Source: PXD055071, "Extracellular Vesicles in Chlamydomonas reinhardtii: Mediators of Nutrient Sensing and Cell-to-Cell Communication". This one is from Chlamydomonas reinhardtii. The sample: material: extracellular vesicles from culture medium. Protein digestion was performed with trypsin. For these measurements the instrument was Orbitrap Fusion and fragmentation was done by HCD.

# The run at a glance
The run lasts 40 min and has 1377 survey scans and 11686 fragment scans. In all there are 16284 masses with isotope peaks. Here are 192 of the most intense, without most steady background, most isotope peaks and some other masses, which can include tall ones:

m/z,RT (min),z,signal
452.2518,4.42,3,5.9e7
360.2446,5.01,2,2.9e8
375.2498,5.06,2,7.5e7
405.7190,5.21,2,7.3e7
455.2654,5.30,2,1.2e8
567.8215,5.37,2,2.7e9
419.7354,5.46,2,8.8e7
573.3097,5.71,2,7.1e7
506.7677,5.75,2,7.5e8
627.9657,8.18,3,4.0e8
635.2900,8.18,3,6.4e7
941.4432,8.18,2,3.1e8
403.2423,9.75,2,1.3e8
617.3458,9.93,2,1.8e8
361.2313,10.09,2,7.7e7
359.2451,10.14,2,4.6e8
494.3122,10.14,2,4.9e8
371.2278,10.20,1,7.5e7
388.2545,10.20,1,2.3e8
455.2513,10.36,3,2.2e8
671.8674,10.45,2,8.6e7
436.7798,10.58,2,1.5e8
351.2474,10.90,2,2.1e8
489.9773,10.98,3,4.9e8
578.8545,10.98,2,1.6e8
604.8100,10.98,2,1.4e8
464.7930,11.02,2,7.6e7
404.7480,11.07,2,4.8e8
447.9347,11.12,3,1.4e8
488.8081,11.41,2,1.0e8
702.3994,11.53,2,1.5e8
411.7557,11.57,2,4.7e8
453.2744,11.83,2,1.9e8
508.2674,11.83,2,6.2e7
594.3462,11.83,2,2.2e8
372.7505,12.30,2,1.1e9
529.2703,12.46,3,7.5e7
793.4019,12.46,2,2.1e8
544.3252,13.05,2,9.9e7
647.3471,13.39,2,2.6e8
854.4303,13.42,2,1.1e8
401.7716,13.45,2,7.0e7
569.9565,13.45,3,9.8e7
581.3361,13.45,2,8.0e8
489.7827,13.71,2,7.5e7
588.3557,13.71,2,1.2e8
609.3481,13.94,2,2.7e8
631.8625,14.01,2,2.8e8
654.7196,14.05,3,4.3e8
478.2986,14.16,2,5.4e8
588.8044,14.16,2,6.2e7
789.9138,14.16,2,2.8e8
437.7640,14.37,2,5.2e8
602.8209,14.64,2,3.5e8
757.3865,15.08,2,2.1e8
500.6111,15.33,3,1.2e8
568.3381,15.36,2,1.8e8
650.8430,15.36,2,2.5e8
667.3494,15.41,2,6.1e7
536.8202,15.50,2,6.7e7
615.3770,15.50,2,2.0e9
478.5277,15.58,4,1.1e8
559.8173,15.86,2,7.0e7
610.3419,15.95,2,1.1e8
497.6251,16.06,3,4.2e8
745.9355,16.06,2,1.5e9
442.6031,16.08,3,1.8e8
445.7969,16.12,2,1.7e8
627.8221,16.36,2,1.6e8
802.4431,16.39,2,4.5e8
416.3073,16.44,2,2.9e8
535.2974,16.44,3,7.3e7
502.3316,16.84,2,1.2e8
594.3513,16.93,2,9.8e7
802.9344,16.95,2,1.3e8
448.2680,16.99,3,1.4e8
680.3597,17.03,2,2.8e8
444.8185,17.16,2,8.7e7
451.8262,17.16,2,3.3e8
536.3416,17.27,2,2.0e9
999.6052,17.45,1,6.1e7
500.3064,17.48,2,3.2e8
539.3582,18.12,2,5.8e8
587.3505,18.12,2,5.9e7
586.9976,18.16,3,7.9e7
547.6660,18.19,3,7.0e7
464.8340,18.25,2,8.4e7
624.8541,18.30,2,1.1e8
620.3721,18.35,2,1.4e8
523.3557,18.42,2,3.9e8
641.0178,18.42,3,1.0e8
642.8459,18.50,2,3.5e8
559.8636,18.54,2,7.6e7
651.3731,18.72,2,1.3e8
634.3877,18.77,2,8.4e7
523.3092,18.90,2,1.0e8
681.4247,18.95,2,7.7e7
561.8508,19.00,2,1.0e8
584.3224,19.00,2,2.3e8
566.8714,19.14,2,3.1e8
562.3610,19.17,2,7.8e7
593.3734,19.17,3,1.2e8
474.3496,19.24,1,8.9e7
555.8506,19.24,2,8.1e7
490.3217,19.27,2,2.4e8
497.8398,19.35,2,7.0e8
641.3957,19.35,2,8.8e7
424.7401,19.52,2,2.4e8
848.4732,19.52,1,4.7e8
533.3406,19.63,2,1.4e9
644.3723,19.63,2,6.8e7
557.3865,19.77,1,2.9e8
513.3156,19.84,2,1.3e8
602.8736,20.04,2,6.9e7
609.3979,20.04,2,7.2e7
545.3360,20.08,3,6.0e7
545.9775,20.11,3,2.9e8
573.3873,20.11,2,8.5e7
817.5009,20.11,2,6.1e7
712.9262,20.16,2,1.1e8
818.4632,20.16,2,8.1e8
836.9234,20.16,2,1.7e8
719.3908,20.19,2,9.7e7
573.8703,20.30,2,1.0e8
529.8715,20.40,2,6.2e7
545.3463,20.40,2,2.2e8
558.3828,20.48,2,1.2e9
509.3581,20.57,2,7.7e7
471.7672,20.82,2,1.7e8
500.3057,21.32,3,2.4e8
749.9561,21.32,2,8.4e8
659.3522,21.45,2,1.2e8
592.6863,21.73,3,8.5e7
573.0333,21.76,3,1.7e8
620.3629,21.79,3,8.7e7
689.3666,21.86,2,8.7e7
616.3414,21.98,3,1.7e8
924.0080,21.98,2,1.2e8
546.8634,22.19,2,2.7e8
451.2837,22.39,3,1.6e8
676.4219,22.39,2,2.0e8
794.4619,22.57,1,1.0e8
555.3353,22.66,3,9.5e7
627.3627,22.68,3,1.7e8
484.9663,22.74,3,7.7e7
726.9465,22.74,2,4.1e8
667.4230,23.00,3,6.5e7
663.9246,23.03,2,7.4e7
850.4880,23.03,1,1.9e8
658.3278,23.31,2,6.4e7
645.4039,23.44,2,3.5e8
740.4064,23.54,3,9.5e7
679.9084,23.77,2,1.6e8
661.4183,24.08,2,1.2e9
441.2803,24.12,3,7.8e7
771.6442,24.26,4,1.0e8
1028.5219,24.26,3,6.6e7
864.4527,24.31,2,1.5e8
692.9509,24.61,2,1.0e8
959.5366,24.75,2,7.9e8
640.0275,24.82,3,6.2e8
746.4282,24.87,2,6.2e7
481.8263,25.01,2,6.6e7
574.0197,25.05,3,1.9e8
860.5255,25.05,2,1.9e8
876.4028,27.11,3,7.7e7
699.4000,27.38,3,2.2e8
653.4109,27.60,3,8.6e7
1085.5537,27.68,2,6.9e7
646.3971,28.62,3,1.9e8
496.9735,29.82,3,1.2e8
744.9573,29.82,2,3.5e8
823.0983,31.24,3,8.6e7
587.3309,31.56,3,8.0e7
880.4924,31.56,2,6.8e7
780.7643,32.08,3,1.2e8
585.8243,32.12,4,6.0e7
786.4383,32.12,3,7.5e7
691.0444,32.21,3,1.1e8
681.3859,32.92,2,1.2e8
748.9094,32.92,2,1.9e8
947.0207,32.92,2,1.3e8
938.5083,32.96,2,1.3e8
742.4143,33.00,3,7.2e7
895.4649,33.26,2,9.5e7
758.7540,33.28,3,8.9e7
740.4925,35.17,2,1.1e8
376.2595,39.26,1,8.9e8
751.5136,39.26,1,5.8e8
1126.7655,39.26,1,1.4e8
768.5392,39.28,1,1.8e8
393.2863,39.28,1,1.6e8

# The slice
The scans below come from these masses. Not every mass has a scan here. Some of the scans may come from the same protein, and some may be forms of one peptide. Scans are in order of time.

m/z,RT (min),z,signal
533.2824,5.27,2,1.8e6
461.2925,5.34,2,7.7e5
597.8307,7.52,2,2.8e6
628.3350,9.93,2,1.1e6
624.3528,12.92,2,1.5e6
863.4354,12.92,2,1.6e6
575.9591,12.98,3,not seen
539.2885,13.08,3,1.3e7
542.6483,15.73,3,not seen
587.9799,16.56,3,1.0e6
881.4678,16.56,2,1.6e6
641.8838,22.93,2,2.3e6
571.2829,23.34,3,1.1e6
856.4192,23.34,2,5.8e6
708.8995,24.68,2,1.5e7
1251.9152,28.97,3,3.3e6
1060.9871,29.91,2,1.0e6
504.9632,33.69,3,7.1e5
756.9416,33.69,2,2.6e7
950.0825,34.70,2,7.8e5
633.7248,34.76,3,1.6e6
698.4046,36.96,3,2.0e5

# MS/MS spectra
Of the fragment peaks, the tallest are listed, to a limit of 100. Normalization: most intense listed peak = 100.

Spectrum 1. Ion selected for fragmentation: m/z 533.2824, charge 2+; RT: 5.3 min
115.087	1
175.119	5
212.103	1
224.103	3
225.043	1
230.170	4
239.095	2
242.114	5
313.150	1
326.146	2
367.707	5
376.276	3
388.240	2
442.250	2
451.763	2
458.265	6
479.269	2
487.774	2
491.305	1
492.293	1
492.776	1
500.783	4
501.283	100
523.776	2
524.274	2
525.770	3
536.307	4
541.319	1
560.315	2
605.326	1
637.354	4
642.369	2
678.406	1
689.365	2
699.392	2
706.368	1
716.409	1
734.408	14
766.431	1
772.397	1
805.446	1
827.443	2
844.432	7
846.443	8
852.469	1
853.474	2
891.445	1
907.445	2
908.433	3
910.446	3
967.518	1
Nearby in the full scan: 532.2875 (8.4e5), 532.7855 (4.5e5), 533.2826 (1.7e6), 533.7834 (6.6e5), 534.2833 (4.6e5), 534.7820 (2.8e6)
Fragment assignments:
175.119	y1+ +R
560.315	y5+
689.365	y6+ +E
605.326	b3+ +[TMT6plex]-M[Oxidation]EV
706.368	b4+ +T
891.445	b6+ +GQ
442.250	b2-CH4SO+
541.319	b3-CH4SO+
642.369	b4-CH4SO+
699.392	b5-CH4SO+
827.443	b6-CH4SO+
501.283	precursor-CH4SO++
524.274	precursor-H2O++
230.170	tag ion
Candidate: [TMT6plex]-M[Oxidation]EVTGQR
Certainty: 80%
Other candidates: something else [20%]
Protein: Uncharacterized protein (CHLRE_17g741950v5, A0A2K3CRT2), if the peptide is right

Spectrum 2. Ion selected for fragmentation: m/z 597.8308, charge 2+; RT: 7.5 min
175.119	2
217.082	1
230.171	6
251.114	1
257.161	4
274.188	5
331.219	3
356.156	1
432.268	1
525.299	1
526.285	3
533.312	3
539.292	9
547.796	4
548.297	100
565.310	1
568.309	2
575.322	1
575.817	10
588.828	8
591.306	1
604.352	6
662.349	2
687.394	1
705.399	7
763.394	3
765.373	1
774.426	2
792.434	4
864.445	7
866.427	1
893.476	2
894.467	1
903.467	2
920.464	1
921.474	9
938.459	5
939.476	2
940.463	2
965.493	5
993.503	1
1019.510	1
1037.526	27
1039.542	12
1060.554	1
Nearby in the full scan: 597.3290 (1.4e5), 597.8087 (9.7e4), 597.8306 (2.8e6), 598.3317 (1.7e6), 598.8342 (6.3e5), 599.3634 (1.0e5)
Fragment assignments:
274.188	y2+ +RV
591.306	y5+ +TSE
662.349	y6+ +A
763.394	y7+ +T
864.445	y8+ +T
331.219	b1+ +[TMT6plex]-T
432.268	b2+ +T
533.312	b3+ +T
604.352	b4+ +A
705.399	b5+ +T
792.434	b6+ +S
921.474	b7+ +E
539.292	b8++ +R
257.161	y2-NH3+
687.394	b5-H2O+
774.426	b6-H2O+
903.467	b7-H2O+
1060.554	b8-NH3+
893.476	a7+
588.828	precursor-H2O++
230.171	tag ion
Candidate: [TMT6plex]-TTTATSERV
Certainty: 99%
Other candidates: none found
Protein: Pherophorin-C3 protein (CHLRE_06g278162v5, Q3HTK4)

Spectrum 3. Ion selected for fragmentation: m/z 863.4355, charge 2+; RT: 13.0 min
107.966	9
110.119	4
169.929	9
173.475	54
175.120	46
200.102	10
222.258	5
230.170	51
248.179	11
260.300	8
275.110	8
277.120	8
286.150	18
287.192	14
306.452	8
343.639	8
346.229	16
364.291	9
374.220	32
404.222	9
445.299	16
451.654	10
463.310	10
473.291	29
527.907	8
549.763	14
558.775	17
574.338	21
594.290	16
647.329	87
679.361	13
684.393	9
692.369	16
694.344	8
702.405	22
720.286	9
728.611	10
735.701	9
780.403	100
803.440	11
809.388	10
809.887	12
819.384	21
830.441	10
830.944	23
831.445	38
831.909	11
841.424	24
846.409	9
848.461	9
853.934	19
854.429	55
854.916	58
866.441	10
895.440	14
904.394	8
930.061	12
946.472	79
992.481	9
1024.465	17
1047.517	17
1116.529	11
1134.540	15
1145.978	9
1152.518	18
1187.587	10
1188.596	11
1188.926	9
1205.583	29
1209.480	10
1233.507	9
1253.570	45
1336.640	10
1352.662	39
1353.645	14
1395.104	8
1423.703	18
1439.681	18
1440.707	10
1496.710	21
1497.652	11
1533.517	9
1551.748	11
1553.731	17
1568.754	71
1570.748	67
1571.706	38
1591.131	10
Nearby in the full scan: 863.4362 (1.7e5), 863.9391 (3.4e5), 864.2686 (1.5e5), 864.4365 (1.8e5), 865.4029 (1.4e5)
Fragment assignments:
175.120	y1+ +R
679.361	y6+
780.403	y7+ +T
895.440	y8+ +D
1024.465	y9+ +E
1152.518	y10+ +Q
1253.570	y11+ +T
1439.681	y13+ +SV
287.192	b1+ +[TMT6plex]-G
374.220	b2+ +S
473.291	b3+ +V
574.338	b4+ +T
702.405	b5+ +Q
831.445	b6+ +E
946.472	b7+ +D
1047.517	b8+ +T
1134.540	b9+ +S
1205.583	b10+ +A
1352.662	b11+ +F
1423.703	b12+ +A
1551.748	b13+ +Q
286.150	y2-NH3+
684.393	b5-H2O+
1116.529	b9-H2O+
1187.587	b10-H2O+
346.229	a2+
445.299	a3+
854.429	precursor-H2O++
854.916	precursor-NH3++
200.102	internal-AQ
230.170	tag ion
1188.596	b10-H2O+ M+1
Candidate: [TMT6plex]-GSVTQEDTSAFAQR
Certainty: 99%
Other candidates: none found
Protein: ShKT domain-containing protein (CHLRE_04g218500v5, A0A2K3DU29)

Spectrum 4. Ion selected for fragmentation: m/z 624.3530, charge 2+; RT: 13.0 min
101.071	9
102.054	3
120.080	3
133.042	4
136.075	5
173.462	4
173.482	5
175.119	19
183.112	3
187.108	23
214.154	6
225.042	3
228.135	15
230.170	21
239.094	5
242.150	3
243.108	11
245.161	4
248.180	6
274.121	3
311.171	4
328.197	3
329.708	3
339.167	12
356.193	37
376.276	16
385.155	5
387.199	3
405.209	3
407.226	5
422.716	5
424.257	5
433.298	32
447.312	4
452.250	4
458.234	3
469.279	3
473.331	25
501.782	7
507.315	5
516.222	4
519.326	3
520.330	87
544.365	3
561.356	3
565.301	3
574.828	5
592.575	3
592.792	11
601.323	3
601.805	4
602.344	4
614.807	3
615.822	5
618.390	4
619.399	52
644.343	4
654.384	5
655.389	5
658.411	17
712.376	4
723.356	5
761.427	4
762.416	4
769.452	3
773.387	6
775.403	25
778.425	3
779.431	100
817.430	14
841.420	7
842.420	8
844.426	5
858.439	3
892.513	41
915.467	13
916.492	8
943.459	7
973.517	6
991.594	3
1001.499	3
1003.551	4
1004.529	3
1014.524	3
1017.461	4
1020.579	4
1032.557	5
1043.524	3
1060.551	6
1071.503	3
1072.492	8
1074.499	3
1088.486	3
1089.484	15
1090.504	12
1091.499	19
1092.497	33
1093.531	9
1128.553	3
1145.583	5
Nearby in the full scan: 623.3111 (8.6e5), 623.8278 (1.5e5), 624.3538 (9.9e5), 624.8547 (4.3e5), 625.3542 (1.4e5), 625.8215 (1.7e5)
Fragment assignments:
376.276	y1+ +K[TMT6plex]
433.298	y2+ +G
520.330	y3+ +S
619.399	y4+ +V
779.431	y5+ +C[Carbamidomethyl]
892.513	y6+ +L
1020.579	y7+ +Q
228.135	b2+ +LN
356.193	b3+ +Q
469.279	b4+ +L
1003.551	y7-NH3+
501.782	y7-H2O++
339.167	b3-NH3+
452.250	b4-NH3+
328.197	a3+
187.108	internal-VS
214.154	internal-QL-CO
242.150	internal-QL
243.108	internal-NQ
274.121	internal-LC[Carbamidomethyl]
516.222	internal-NQLC[Carbamidomethyl]
101.071	imm. Q
133.042	imm. C(cam)
230.170	tag ion
Candidate: LNQLC[Carbamidomethyl]VSGK[TMT6plex]
Certainty: 99%
Other candidates: none found
Protein: Pherophorin-C3 protein (CHLRE_06g278162v5, Q3HTK4)

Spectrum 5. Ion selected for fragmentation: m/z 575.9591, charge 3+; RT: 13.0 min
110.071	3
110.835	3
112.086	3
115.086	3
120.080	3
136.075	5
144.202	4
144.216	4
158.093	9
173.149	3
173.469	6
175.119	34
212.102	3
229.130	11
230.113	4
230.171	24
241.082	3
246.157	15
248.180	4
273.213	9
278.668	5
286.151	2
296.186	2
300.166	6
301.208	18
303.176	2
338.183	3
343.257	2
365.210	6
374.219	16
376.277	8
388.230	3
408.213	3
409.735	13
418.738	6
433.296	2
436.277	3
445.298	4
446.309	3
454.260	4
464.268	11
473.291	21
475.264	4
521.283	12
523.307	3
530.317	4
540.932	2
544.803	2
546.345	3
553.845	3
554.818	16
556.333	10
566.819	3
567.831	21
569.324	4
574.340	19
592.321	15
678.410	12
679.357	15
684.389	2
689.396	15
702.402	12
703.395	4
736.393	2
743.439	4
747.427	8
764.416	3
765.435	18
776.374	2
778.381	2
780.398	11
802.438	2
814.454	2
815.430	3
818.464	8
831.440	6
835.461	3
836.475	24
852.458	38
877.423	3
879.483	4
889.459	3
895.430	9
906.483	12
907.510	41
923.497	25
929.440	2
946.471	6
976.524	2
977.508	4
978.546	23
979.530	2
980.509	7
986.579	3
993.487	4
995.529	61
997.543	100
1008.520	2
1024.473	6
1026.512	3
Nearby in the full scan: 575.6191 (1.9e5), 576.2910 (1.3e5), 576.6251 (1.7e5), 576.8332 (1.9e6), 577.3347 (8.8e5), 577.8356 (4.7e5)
Same neutral mass as scan 3, in a different charge state and at about the same time. Recurring here: scan 3's b5+, b6+, b7+, y1+, y6+, y7+, y8+ and y9+.
Fragment assignments:
175.119	y1+ +R
303.176	y2+ +Q
521.283	y4+ +FA
592.321	y5+ +A
679.357	y6+ +S
780.398	y7+ +T
895.430	y8+ +D
1024.473	y9+ +E
374.219	b2+ +[TMT6plex]-GS
473.291	b3+ +V
574.340	b4+ +T
702.402	b5+ +Q
831.440	b6+ +E
946.471	b7+ +D
158.093	y1-NH3+
286.151	y2-NH3+
877.423	y8-H2O+
556.333	b4-H2O+
684.389	b5-H2O+
929.440	b7-NH3+
445.298	a3+
546.345	a4+
112.086	imm. R-NH3
120.080	imm. F
230.171	tag ion
Candidate: [TMT6plex]-GSVTQEDTSAFAQR
Certainty: 99%
Other candidates: none found
Protein: ShKT domain-containing protein (CHLRE_04g218500v5, A0A2K3DU29)

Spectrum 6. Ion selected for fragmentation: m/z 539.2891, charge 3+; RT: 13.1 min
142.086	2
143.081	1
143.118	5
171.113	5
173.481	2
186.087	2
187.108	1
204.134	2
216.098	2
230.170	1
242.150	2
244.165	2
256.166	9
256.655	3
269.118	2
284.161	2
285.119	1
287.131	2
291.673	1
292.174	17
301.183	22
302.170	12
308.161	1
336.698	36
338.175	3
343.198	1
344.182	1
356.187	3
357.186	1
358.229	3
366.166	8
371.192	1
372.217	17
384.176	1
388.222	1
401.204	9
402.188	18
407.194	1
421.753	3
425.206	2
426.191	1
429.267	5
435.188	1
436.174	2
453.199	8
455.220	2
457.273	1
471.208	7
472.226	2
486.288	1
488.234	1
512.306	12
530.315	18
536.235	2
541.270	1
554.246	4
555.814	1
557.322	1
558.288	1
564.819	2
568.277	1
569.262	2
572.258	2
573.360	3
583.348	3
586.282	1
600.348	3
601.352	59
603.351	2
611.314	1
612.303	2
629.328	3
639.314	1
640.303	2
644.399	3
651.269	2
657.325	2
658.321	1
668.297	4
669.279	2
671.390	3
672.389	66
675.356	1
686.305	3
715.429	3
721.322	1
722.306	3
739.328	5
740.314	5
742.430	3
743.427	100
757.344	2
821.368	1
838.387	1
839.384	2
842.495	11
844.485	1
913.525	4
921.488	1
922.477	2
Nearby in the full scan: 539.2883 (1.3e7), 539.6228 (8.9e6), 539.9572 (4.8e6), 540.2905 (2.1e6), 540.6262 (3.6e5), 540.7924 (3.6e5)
Fragment assignments: -
Candidate: unidentified

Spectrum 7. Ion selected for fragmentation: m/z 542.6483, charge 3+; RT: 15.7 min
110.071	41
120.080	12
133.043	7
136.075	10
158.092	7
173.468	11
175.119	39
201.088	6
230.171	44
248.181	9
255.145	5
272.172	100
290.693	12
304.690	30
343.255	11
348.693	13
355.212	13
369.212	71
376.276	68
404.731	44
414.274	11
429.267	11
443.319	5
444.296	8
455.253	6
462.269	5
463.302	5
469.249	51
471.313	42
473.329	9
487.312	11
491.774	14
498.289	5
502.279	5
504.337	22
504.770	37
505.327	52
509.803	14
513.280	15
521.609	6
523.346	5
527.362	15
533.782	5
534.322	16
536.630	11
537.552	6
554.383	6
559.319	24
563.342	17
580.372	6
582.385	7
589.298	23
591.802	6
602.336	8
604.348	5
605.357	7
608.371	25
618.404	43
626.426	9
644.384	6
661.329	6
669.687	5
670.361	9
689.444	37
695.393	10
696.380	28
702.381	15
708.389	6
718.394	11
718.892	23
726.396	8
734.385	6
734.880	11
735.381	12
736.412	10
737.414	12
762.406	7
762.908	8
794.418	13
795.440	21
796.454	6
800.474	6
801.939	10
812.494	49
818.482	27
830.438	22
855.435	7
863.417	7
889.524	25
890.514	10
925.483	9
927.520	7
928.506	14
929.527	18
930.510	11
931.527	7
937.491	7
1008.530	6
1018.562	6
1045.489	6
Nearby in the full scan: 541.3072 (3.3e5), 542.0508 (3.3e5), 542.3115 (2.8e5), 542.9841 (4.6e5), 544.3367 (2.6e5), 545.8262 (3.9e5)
Fragment assignments:
376.276	y1+ +K[TMT6plex]
618.404	y3+ +LE
689.444	y4+ +A
818.482	y5+ +E
889.524	y6+ +A
1018.562	y7+ +E
343.255	b1+ +[TMT6plex]-L
471.313	b2+ +Q
608.371	b3+ +H
304.690	b3++
737.414	b4+ +E
369.212	b4++
404.731	b5++ +A
937.491	b6+ +E
469.249	b6++
1008.530	b7+ +A
504.770	b7++
487.312	y2-H2O+
800.474	y5-H2O+
443.319	a2+
580.372	a3+
201.088	internal-EA
110.071	imm. H
230.171	tag ion
Candidate: [TMT6plex]-LQHEAEALEK[TMT6plex]
Certainty: 99%
Other candidates: none found
Protein: Uncharacterized protein (CHLRE_06g293850v5, A8JFK6)

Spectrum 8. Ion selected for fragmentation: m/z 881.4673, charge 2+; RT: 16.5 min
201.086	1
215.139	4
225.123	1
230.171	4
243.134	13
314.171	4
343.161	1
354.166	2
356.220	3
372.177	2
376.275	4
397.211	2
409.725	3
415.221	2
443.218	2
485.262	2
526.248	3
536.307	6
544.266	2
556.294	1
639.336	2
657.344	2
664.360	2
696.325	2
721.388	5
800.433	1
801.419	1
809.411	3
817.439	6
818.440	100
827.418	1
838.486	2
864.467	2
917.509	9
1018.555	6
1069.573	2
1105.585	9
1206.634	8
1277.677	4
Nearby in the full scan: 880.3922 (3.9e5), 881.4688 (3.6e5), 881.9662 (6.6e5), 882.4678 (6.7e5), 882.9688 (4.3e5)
Fragment assignments:
376.275	y1+ +K[TMT6plex]
536.307	y2+ +C[Carbamidomethyl]
664.360	y3+ +Q
721.388	y4+ +G
818.440	y5+ +P
917.509	y6+ +V
1018.555	y7+ +T
1105.585	y8+ +S
1206.634	y9+ +T
1277.677	y10+ +A
639.336	y10++
243.134	b2+ +IE
356.220	b3+ +L
485.262	b4+ +E
556.294	b5+ +A
657.344	b6+ +T
801.419	y5-NH3+
225.123	b2-H2O+
827.418	b8-H2O+
215.139	a2+
201.086	internal-EA
314.171	internal-LEA
354.166	internal-ELE-H2O
372.177	internal-ELE
415.221	internal-LEAT
230.171	tag ion
Candidate: IELEATSTVPGQC[Carbamidomethyl]K[TMT6plex]
Certainty: 99%
Other candidates: none found
Protein: Pherophorin-C3 protein (CHLRE_06g278162v5, Q3HTK4)

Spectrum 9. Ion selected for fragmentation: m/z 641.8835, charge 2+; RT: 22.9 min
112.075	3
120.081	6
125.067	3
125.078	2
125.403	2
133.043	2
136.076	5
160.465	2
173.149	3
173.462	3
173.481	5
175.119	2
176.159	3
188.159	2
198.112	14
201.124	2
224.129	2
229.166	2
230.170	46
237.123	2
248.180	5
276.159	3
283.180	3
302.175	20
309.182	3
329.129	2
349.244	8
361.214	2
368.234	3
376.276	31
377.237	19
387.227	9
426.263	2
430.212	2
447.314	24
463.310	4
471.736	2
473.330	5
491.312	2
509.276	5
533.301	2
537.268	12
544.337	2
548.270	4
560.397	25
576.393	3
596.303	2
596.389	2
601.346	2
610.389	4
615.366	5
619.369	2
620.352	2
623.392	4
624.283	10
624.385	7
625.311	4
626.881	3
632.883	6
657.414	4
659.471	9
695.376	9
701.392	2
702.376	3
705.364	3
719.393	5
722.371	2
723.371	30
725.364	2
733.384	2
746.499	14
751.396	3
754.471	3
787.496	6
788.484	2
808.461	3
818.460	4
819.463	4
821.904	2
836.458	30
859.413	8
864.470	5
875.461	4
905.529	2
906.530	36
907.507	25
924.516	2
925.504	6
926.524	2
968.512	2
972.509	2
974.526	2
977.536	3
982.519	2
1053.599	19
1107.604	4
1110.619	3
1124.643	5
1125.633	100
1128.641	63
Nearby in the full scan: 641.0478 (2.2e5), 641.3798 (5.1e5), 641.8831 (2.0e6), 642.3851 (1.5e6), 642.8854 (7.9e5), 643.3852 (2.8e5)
Fragment assignments:
376.276	y1+ +K[TMT6plex]
447.314	y2+ +A
560.397	y3+ +I
659.471	y4+ +V
746.499	y5+ +S
906.530	y6+ +C[Carbamidomethyl]
377.237	b1+ +[TMT6plex]-F
537.268	b2+ +C[Carbamidomethyl]
723.371	b4+ +SV
836.458	b5+ +I
705.364	b4-H2O+
349.244	a1+
509.276	a2+
596.303	a3+
695.376	a4+
808.461	a5+
632.883	precursor-H2O++
120.081	imm. F
133.043	imm. C(cam)
230.170	tag ion
Candidate: [TMT6plex]-FC[Carbamidomethyl]SVIAK[TMT6plex]
Certainty: 99%
Other candidates: none found
Protein: H/ACA ribonucleoprotein complex subunit 2 (CHLRE_16g690500v5, A8JB67)

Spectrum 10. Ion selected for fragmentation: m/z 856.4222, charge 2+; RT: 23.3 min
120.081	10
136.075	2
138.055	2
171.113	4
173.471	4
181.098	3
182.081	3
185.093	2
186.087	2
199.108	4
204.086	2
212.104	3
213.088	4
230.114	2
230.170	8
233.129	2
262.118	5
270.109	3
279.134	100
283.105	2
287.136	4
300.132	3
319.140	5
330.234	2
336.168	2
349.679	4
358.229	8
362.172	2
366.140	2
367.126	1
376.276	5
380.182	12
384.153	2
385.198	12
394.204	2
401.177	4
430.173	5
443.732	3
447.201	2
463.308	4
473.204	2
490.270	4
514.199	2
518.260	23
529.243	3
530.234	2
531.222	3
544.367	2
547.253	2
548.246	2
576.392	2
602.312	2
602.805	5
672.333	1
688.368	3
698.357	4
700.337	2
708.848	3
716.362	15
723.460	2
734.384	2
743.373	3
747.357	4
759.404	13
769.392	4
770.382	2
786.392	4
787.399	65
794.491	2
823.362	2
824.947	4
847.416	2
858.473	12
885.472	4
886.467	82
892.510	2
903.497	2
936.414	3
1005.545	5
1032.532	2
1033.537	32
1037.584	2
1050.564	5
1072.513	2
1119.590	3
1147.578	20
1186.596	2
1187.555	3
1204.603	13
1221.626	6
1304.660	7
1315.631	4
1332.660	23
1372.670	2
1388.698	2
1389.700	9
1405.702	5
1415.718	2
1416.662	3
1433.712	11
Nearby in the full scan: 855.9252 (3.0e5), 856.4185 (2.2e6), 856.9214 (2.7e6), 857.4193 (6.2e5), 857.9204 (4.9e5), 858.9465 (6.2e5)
Fragment assignments:
182.081	y1+ +Y
279.134	y2+ +P
380.182	y3+ +T
358.229	b1+ +[TMT6plex]-Q
518.260	b2+ +C[Carbamidomethyl]
716.362	b4+ +PT
787.399	b5+ +A
886.467	b6+ +V
1033.537	b7+ +F
1147.578	b8+ +N
1204.603	b9+ +G
1332.660	b10+ +Q
1433.712	b11+ +T
362.172	y3-H2O+
547.253	y5-H2O+
698.357	b4-H2O+
769.392	b5-H2O+
1186.596	b9-H2O+
1315.631	b10-NH3+
330.234	a1+
490.270	a2+
688.368	a4+
759.404	a5+
858.473	a6+
1005.545	a7+
1119.590	a8+
1304.660	a10+
847.416	precursor-H2O++
171.113	internal-AV
181.098	internal-PT-H2O
186.087	internal-GQ
199.108	internal-PT
212.104	internal-QT-H2O
230.114	internal-QT
262.118	internal-FN
287.136	internal-GQT
300.132	internal-NGQ
319.140	internal-FNG
401.177	internal-NGQT
430.173	internal-C[Carbamidomethyl]PTA
447.201	internal-FNGQ
120.081	imm. F
136.075	imm. Y
230.170	tag ion
Candidate: [TMT6plex]-QC[Carbamidomethyl]PTAVFNGQTPY
Certainty: 99%
Other candidates: none found
Protein: Pherophorin-C3 protein (CHLRE_06g278162v5, Q3HTK4)

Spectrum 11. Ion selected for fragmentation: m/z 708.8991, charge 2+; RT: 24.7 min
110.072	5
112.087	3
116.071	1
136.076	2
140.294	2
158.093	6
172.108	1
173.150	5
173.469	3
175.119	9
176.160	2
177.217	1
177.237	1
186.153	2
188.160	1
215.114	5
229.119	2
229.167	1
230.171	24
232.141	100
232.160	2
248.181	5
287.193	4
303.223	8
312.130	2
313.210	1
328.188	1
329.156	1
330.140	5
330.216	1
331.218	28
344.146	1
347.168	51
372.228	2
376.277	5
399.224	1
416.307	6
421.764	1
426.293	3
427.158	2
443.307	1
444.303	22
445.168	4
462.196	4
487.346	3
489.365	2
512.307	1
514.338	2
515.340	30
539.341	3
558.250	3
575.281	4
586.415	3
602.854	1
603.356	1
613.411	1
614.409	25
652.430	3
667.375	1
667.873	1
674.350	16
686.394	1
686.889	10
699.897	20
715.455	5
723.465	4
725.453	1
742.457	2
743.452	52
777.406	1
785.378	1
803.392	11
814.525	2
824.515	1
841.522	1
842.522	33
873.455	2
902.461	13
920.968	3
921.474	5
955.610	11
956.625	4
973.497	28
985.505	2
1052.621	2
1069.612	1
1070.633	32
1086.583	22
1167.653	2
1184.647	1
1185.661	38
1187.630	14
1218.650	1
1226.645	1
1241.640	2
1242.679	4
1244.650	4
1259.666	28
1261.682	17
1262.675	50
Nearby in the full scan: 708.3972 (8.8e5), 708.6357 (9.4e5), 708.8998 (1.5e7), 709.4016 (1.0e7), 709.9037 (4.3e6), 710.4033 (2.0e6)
Fragment assignments:
175.119	y1+ +R
232.141	y2+ +G
347.168	y3+ +N[Deamidated]
462.196	y4+ +D
575.281	y5+ +L
674.350	y6+ +V
803.392	y7+ +E
902.461	y8+ +V
973.497	y9+ +A
1086.583	y10+ +I
331.218	b1+ +[TMT6plex]-T
444.303	b2+ +I
515.340	b3+ +A
614.409	b4+ +V
743.452	b5+ +E
842.522	b6+ +V
955.610	b7+ +L
1070.633	b8+ +D
1185.661	b9+ +N[Deamidated]
1242.679	b10+ +G
158.093	y1-NH3+
215.114	y2-NH3+
329.156	y3-H2O+
330.140	y3-NH3+
445.168	y4-NH3+
558.250	y5-NH3+
785.378	y7-H2O+
426.293	b2-H2O+
824.515	b6-H2O+
1052.621	b8-H2O+
1167.653	b9-H2O+
303.223	a1+
416.307	a2+
487.346	a3+
586.415	a4+
715.455	a5+
814.525	a6+
699.897	precursor-H2O++
229.119	internal-VE
328.188	internal-VEV
344.146	internal-LDN[Deamidated]
399.224	internal-AVEV
112.087	imm. R-NH3
230.171	tag ion
Candidate: [TMT6plex]-TIAVEVLDN[Deamidated]GR
Certainty: 99%
Other candidates: none found
Protein: Pherophorin-C3 protein (CHLRE_06g278162v5, Q3HTK4)

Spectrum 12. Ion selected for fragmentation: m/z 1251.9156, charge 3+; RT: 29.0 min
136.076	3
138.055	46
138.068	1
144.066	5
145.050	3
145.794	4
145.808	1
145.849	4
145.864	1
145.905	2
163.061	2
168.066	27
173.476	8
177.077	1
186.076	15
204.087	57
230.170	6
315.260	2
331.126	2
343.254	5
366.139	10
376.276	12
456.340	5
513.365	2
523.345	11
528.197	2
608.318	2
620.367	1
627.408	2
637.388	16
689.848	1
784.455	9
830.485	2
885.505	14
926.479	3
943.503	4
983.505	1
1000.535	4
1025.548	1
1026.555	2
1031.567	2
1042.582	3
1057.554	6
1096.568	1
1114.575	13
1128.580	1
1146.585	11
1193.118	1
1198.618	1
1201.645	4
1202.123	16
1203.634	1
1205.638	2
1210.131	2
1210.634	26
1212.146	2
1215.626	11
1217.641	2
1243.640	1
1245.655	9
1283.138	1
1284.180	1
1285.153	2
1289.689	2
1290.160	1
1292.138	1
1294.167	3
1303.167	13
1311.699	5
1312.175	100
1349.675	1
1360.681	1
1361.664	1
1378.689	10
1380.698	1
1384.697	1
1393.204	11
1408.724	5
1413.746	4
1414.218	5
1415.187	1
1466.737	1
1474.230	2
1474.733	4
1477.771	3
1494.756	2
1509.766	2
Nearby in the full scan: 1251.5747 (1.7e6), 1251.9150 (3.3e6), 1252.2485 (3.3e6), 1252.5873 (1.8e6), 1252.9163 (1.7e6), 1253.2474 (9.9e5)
Fragment assignments: -
Candidate: unidentified

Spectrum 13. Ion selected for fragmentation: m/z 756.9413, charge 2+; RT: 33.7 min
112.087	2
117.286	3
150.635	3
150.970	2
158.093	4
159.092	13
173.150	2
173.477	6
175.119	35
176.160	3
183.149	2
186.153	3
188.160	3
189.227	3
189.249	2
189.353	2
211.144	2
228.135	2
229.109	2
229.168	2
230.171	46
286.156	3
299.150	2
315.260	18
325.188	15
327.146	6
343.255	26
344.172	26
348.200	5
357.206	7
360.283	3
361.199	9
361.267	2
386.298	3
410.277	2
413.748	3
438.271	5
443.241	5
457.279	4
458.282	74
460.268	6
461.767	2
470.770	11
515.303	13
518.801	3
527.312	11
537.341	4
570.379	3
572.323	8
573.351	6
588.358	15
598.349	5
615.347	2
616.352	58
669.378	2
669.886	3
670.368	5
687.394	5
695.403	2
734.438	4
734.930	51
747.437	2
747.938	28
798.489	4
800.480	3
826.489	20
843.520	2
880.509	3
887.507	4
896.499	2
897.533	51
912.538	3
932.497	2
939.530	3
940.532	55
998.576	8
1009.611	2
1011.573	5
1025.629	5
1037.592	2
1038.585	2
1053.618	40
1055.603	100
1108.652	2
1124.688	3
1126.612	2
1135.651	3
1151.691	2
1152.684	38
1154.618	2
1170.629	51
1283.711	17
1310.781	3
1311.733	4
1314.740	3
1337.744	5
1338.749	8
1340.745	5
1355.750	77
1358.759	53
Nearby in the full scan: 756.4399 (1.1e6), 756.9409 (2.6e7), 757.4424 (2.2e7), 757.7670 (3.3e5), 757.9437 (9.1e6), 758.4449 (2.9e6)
Fragment assignments:
175.119	y1+ +R
361.199	y2+ +W
460.268	y3+ +V
573.351	y4+ +L
687.394	y5+ +N
800.480	y6+ +L
897.533	y7+ +P
998.576	y8+ +T
1055.603	y9+ +G
1170.629	y10+ +D
343.255	b1+ +[TMT6plex]-L
458.282	b2+ +D
515.303	b3+ +G
616.352	b4+ +T
826.489	b6+ +PL
940.532	b7+ +N
1053.618	b8+ +L
1152.684	b9+ +V
158.093	y1-NH3+
344.172	y2-NH3+
443.241	y3-NH3+
670.368	y5-NH3+
880.509	y7-NH3+
1037.592	y9-H2O+
1135.651	b9-NH3+
315.260	a1+
588.358	a4+
798.489	a6+
912.538	a7+
1124.688	a9+
747.938	precursor-H2O++
183.149	internal-PL-CO
211.144	internal-PL
228.135	internal-LN
286.156	internal-VW
325.188	internal-PLN
438.271	internal-PLNL
537.341	internal-PLNLV
112.087	imm. R-NH3
159.092	imm. W
230.171	tag ion
Candidate: [TMT6plex]-LDGTPLNLVWR
Certainty: 99%
Other candidates: none found
Protein: Uncharacterized protein (CHLRE_09g396800v5, A0A2K3DD56)

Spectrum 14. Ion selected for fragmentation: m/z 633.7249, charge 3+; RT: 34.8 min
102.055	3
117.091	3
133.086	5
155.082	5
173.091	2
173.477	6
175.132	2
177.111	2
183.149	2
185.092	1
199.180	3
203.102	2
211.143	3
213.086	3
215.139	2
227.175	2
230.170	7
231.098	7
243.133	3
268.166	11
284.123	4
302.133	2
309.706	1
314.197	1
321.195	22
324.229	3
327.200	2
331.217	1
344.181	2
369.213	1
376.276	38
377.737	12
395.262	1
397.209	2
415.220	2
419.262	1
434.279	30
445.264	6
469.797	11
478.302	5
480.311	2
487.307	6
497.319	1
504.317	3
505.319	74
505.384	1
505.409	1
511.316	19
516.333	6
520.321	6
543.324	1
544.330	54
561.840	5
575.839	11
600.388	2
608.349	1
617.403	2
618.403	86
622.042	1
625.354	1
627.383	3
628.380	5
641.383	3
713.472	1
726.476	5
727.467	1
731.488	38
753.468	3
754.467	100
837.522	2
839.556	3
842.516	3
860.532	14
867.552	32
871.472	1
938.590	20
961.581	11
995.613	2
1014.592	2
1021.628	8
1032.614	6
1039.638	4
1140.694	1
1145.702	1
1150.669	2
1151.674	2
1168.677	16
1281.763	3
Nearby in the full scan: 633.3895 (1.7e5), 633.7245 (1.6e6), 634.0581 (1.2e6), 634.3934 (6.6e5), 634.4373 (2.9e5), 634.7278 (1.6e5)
Fragment assignments:
376.276	y1+ +K[TMT6plex]
505.319	y2+ +E
618.403	y3+ +I
309.706	y3++
731.488	y4+ +I
860.532	y5+ +E
961.581	y6+ +T
1032.614	y7+ +A
1145.702	y8+ +L
331.217	b1+ +[TMT6plex]-T
445.264	b2+ +N
544.330	b3+ +V
641.383	b4+ +P
754.467	b5+ +L
867.552	b6+ +L
938.590	b7+ +A
1039.638	b8+ +T
1168.677	b9+ +E
1281.763	b10+ +I
487.307	y2-H2O+
600.388	y3-H2O+
713.472	y4-H2O+
842.516	y5-H2O+
1021.628	b8-H2O+
1150.669	b9-H2O+
516.333	a3+
726.476	a5+
839.556	a6+
155.082	internal-AT-H2O
173.091	internal-AT
183.149	internal-PL-CO
199.180	internal-LL-CO
203.102	internal-TE-CO
211.143	internal-PL
213.086	internal-TE-H2O
215.139	internal-EI-CO
227.175	internal-LL
231.098	internal-TE
243.133	internal-EI
284.123	internal-ATE-H2O
302.133	internal-ATE
324.229	internal-PLL
344.181	internal-TEI
415.220	internal-LATE
625.354	internal-PLLATE
102.055	imm. E
230.170	tag ion
1151.674	b9-H2O+ M+1
Candidate: [TMT6plex]-TNVPLLATEIIEK[TMT6plex]
Certainty: 99%
Other candidates: none found
Protein: Kinesin associated protein (KAP, Q5G8B9)

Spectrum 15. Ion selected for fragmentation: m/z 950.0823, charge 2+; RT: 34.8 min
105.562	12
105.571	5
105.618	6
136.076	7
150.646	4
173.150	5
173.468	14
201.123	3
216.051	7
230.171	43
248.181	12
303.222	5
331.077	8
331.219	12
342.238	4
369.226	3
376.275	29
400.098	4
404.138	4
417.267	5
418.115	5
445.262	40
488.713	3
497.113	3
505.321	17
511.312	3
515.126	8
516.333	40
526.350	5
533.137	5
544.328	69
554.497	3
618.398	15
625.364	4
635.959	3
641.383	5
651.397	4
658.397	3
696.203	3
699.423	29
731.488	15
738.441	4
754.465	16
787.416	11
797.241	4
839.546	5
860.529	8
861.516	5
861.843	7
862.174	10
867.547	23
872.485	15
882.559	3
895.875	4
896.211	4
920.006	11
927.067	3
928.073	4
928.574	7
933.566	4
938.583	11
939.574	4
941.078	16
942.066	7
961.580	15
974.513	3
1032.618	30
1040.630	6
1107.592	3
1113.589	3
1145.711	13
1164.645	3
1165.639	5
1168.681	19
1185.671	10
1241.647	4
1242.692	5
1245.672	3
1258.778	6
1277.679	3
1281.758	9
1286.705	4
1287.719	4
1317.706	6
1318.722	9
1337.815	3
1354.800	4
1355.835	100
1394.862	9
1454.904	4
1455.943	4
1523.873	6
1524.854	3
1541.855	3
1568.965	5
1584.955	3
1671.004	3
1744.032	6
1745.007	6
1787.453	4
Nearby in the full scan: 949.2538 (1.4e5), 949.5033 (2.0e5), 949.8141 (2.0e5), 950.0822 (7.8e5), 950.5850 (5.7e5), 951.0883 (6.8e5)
The same neutral mass as scan 14, in a different charge state and at about the same time. Recurring here: that scan's y1+, y2+, y3+, y4+, y5+, y6+, y7+ and y8+.
Fragment assignments:
376.275	y1+ +K[TMT6plex]
505.321	y2+ +E
618.398	y3+ +I
731.488	y4+ +I
860.529	y5+ +E
961.580	y6+ +T
1032.618	y7+ +A
1145.711	y8+ +L
1258.778	y9+ +L
1355.835	y10+ +P
1454.904	y11+ +V
1568.965	y12+ +N
331.219	b1+ +[TMT6plex]-T
445.262	b2+ +N
544.328	b3+ +V
641.383	b4+ +P
754.465	b5+ +L
867.547	b6+ +L
938.583	b7+ +A
1168.681	b9+ +TE
1281.758	b10+ +I
1394.862	b11+ +I
1523.873	b12+ +E
1337.815	y10-H2O+
303.222	a1+
417.267	a2+
516.333	a3+
941.078	precursor-H2O++
230.171	tag ion
Candidate: [TMT6plex]-TNVPLLATEIIEK[TMT6plex]
Certainty: 99%
Other candidates: none found
Protein: Kinesin associated protein (KAP, Q5G8B9)

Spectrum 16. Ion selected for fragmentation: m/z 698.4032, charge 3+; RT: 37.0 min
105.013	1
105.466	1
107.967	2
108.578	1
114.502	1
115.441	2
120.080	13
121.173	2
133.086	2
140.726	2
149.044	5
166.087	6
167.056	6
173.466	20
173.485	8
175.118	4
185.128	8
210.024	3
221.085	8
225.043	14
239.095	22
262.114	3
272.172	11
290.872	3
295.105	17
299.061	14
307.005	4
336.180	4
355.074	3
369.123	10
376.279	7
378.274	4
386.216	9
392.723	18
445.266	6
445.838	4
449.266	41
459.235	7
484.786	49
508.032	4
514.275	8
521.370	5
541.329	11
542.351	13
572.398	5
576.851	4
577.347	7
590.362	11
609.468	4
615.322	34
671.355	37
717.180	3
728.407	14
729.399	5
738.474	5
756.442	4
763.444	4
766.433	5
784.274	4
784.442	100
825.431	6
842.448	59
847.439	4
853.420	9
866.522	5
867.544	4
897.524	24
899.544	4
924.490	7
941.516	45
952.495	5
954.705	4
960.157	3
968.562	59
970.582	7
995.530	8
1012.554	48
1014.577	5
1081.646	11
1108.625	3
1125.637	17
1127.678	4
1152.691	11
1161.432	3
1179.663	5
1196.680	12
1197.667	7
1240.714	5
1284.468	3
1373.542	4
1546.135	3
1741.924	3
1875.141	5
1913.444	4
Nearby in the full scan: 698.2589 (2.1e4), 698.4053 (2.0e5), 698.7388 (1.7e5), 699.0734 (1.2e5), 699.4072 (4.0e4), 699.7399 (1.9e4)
Fragment assignments:
175.118	y1+ +R
272.172	y2+ +P
386.216	y3+ +N
514.275	y4+ +Q
615.322	y5+ +T
728.407	y6+ +L
842.448	y7+ +N
941.516	y8+ +V
1012.554	y9+ +A
1125.637	y10+ +L
1196.680	y11+ +A
445.266	b2+ +[TMT6plex]-NT
671.355	b4+ +PE
784.442	b5+ +L
897.524	b6+ +I
968.562	b7+ +A
1081.646	b8+ +L
1152.691	b9+ +A
924.490	y8-NH3+
995.530	y9-NH3+
766.433	b5-H2O+
756.442	a5+
185.128	internal-IA
Candidate: [TMT6plex]-NTPELIALAVNLTQNPR
Certainty: 99%
Other candidates: none found
Protein: Kinesin associated protein (KAP, Q5G8B9)

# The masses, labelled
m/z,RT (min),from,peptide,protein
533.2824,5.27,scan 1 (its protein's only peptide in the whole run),[TMT6plex]-M[Oxidation]EVTGQR (uncertain),"Uncharacterized protein (A0A2K3CRT2), if the peptide is right (rests on one peptide)"
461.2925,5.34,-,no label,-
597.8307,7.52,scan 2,[TMT6plex]-TTTATSERV,Pherophorin-C3 protein (Q3HTK4)
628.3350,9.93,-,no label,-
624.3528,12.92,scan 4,LNQLC[Carbamidomethyl]VSGK[TMT6plex],Pherophorin-C3 protein (Q3HTK4)
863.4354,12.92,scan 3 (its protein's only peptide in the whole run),[TMT6plex]-GSVTQEDTSAFAQR,ShKT domain-containing protein (A0A2K3DU29) (rests on one peptide)
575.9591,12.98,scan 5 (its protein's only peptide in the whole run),[TMT6plex]-GSVTQEDTSAFAQR,ShKT domain-containing protein (A0A2K3DU29) (rests on one peptide)
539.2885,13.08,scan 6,no label,-
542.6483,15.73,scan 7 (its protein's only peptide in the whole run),[TMT6plex]-LQHEAEALEK[TMT6plex],Uncharacterized protein (A8JFK6) (rests on one peptide)
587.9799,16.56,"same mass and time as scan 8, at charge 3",IELEATSTVPGQC[Carbamidomethyl]K[TMT6plex],Pherophorin-C3 protein (Q3HTK4)
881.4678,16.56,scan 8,IELEATSTVPGQC[Carbamidomethyl]K[TMT6plex],Pherophorin-C3 protein (Q3HTK4)
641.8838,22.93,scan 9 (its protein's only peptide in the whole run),[TMT6plex]-FC[Carbamidomethyl]SVIAK[TMT6plex],H/ACA ribonucleoprotein complex subunit 2 (A8JB67) (rests on one peptide)
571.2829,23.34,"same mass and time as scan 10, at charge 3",[TMT6plex]-QC[Carbamidomethyl]PTAVFNGQTPY,Pherophorin-C3 protein (Q3HTK4)
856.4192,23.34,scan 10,[TMT6plex]-QC[Carbamidomethyl]PTAVFNGQTPY,Pherophorin-C3 protein (Q3HTK4)
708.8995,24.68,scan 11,[TMT6plex]-TIAVEVLDN[Deamidated]GR,Pherophorin-C3 protein (Q3HTK4)
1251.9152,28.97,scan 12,no label,-
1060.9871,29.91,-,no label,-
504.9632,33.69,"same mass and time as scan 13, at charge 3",[TMT6plex]-LDGTPLNLVWR,Uncharacterized protein (A0A2K3DD56)
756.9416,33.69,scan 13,[TMT6plex]-LDGTPLNLVWR,Uncharacterized protein (A0A2K3DD56)
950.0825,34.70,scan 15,[TMT6plex]-TNVPLLATEIIEK[TMT6plex],KAP
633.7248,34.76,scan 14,[TMT6plex]-TNVPLLATEIIEK[TMT6plex],KAP
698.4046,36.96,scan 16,[TMT6plex]-NTPELIALAVNLTQNPR,KAP

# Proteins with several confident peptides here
- Scans 2, 4, 8, 10 and 11: 5 peptides of Pherophorin-C3 protein (CHLRE_06g278162v5, Q3HTK4). These scans cover residues 127-137, 305-313, 341-354 and 411-432 of its 443 residues.
- Scans 14, 15 and 16: 2 peptides of Kinesin associated protein (KAP, Q5G8B9). These scans cover residues 60-72 and 516-532 of its 847 residues.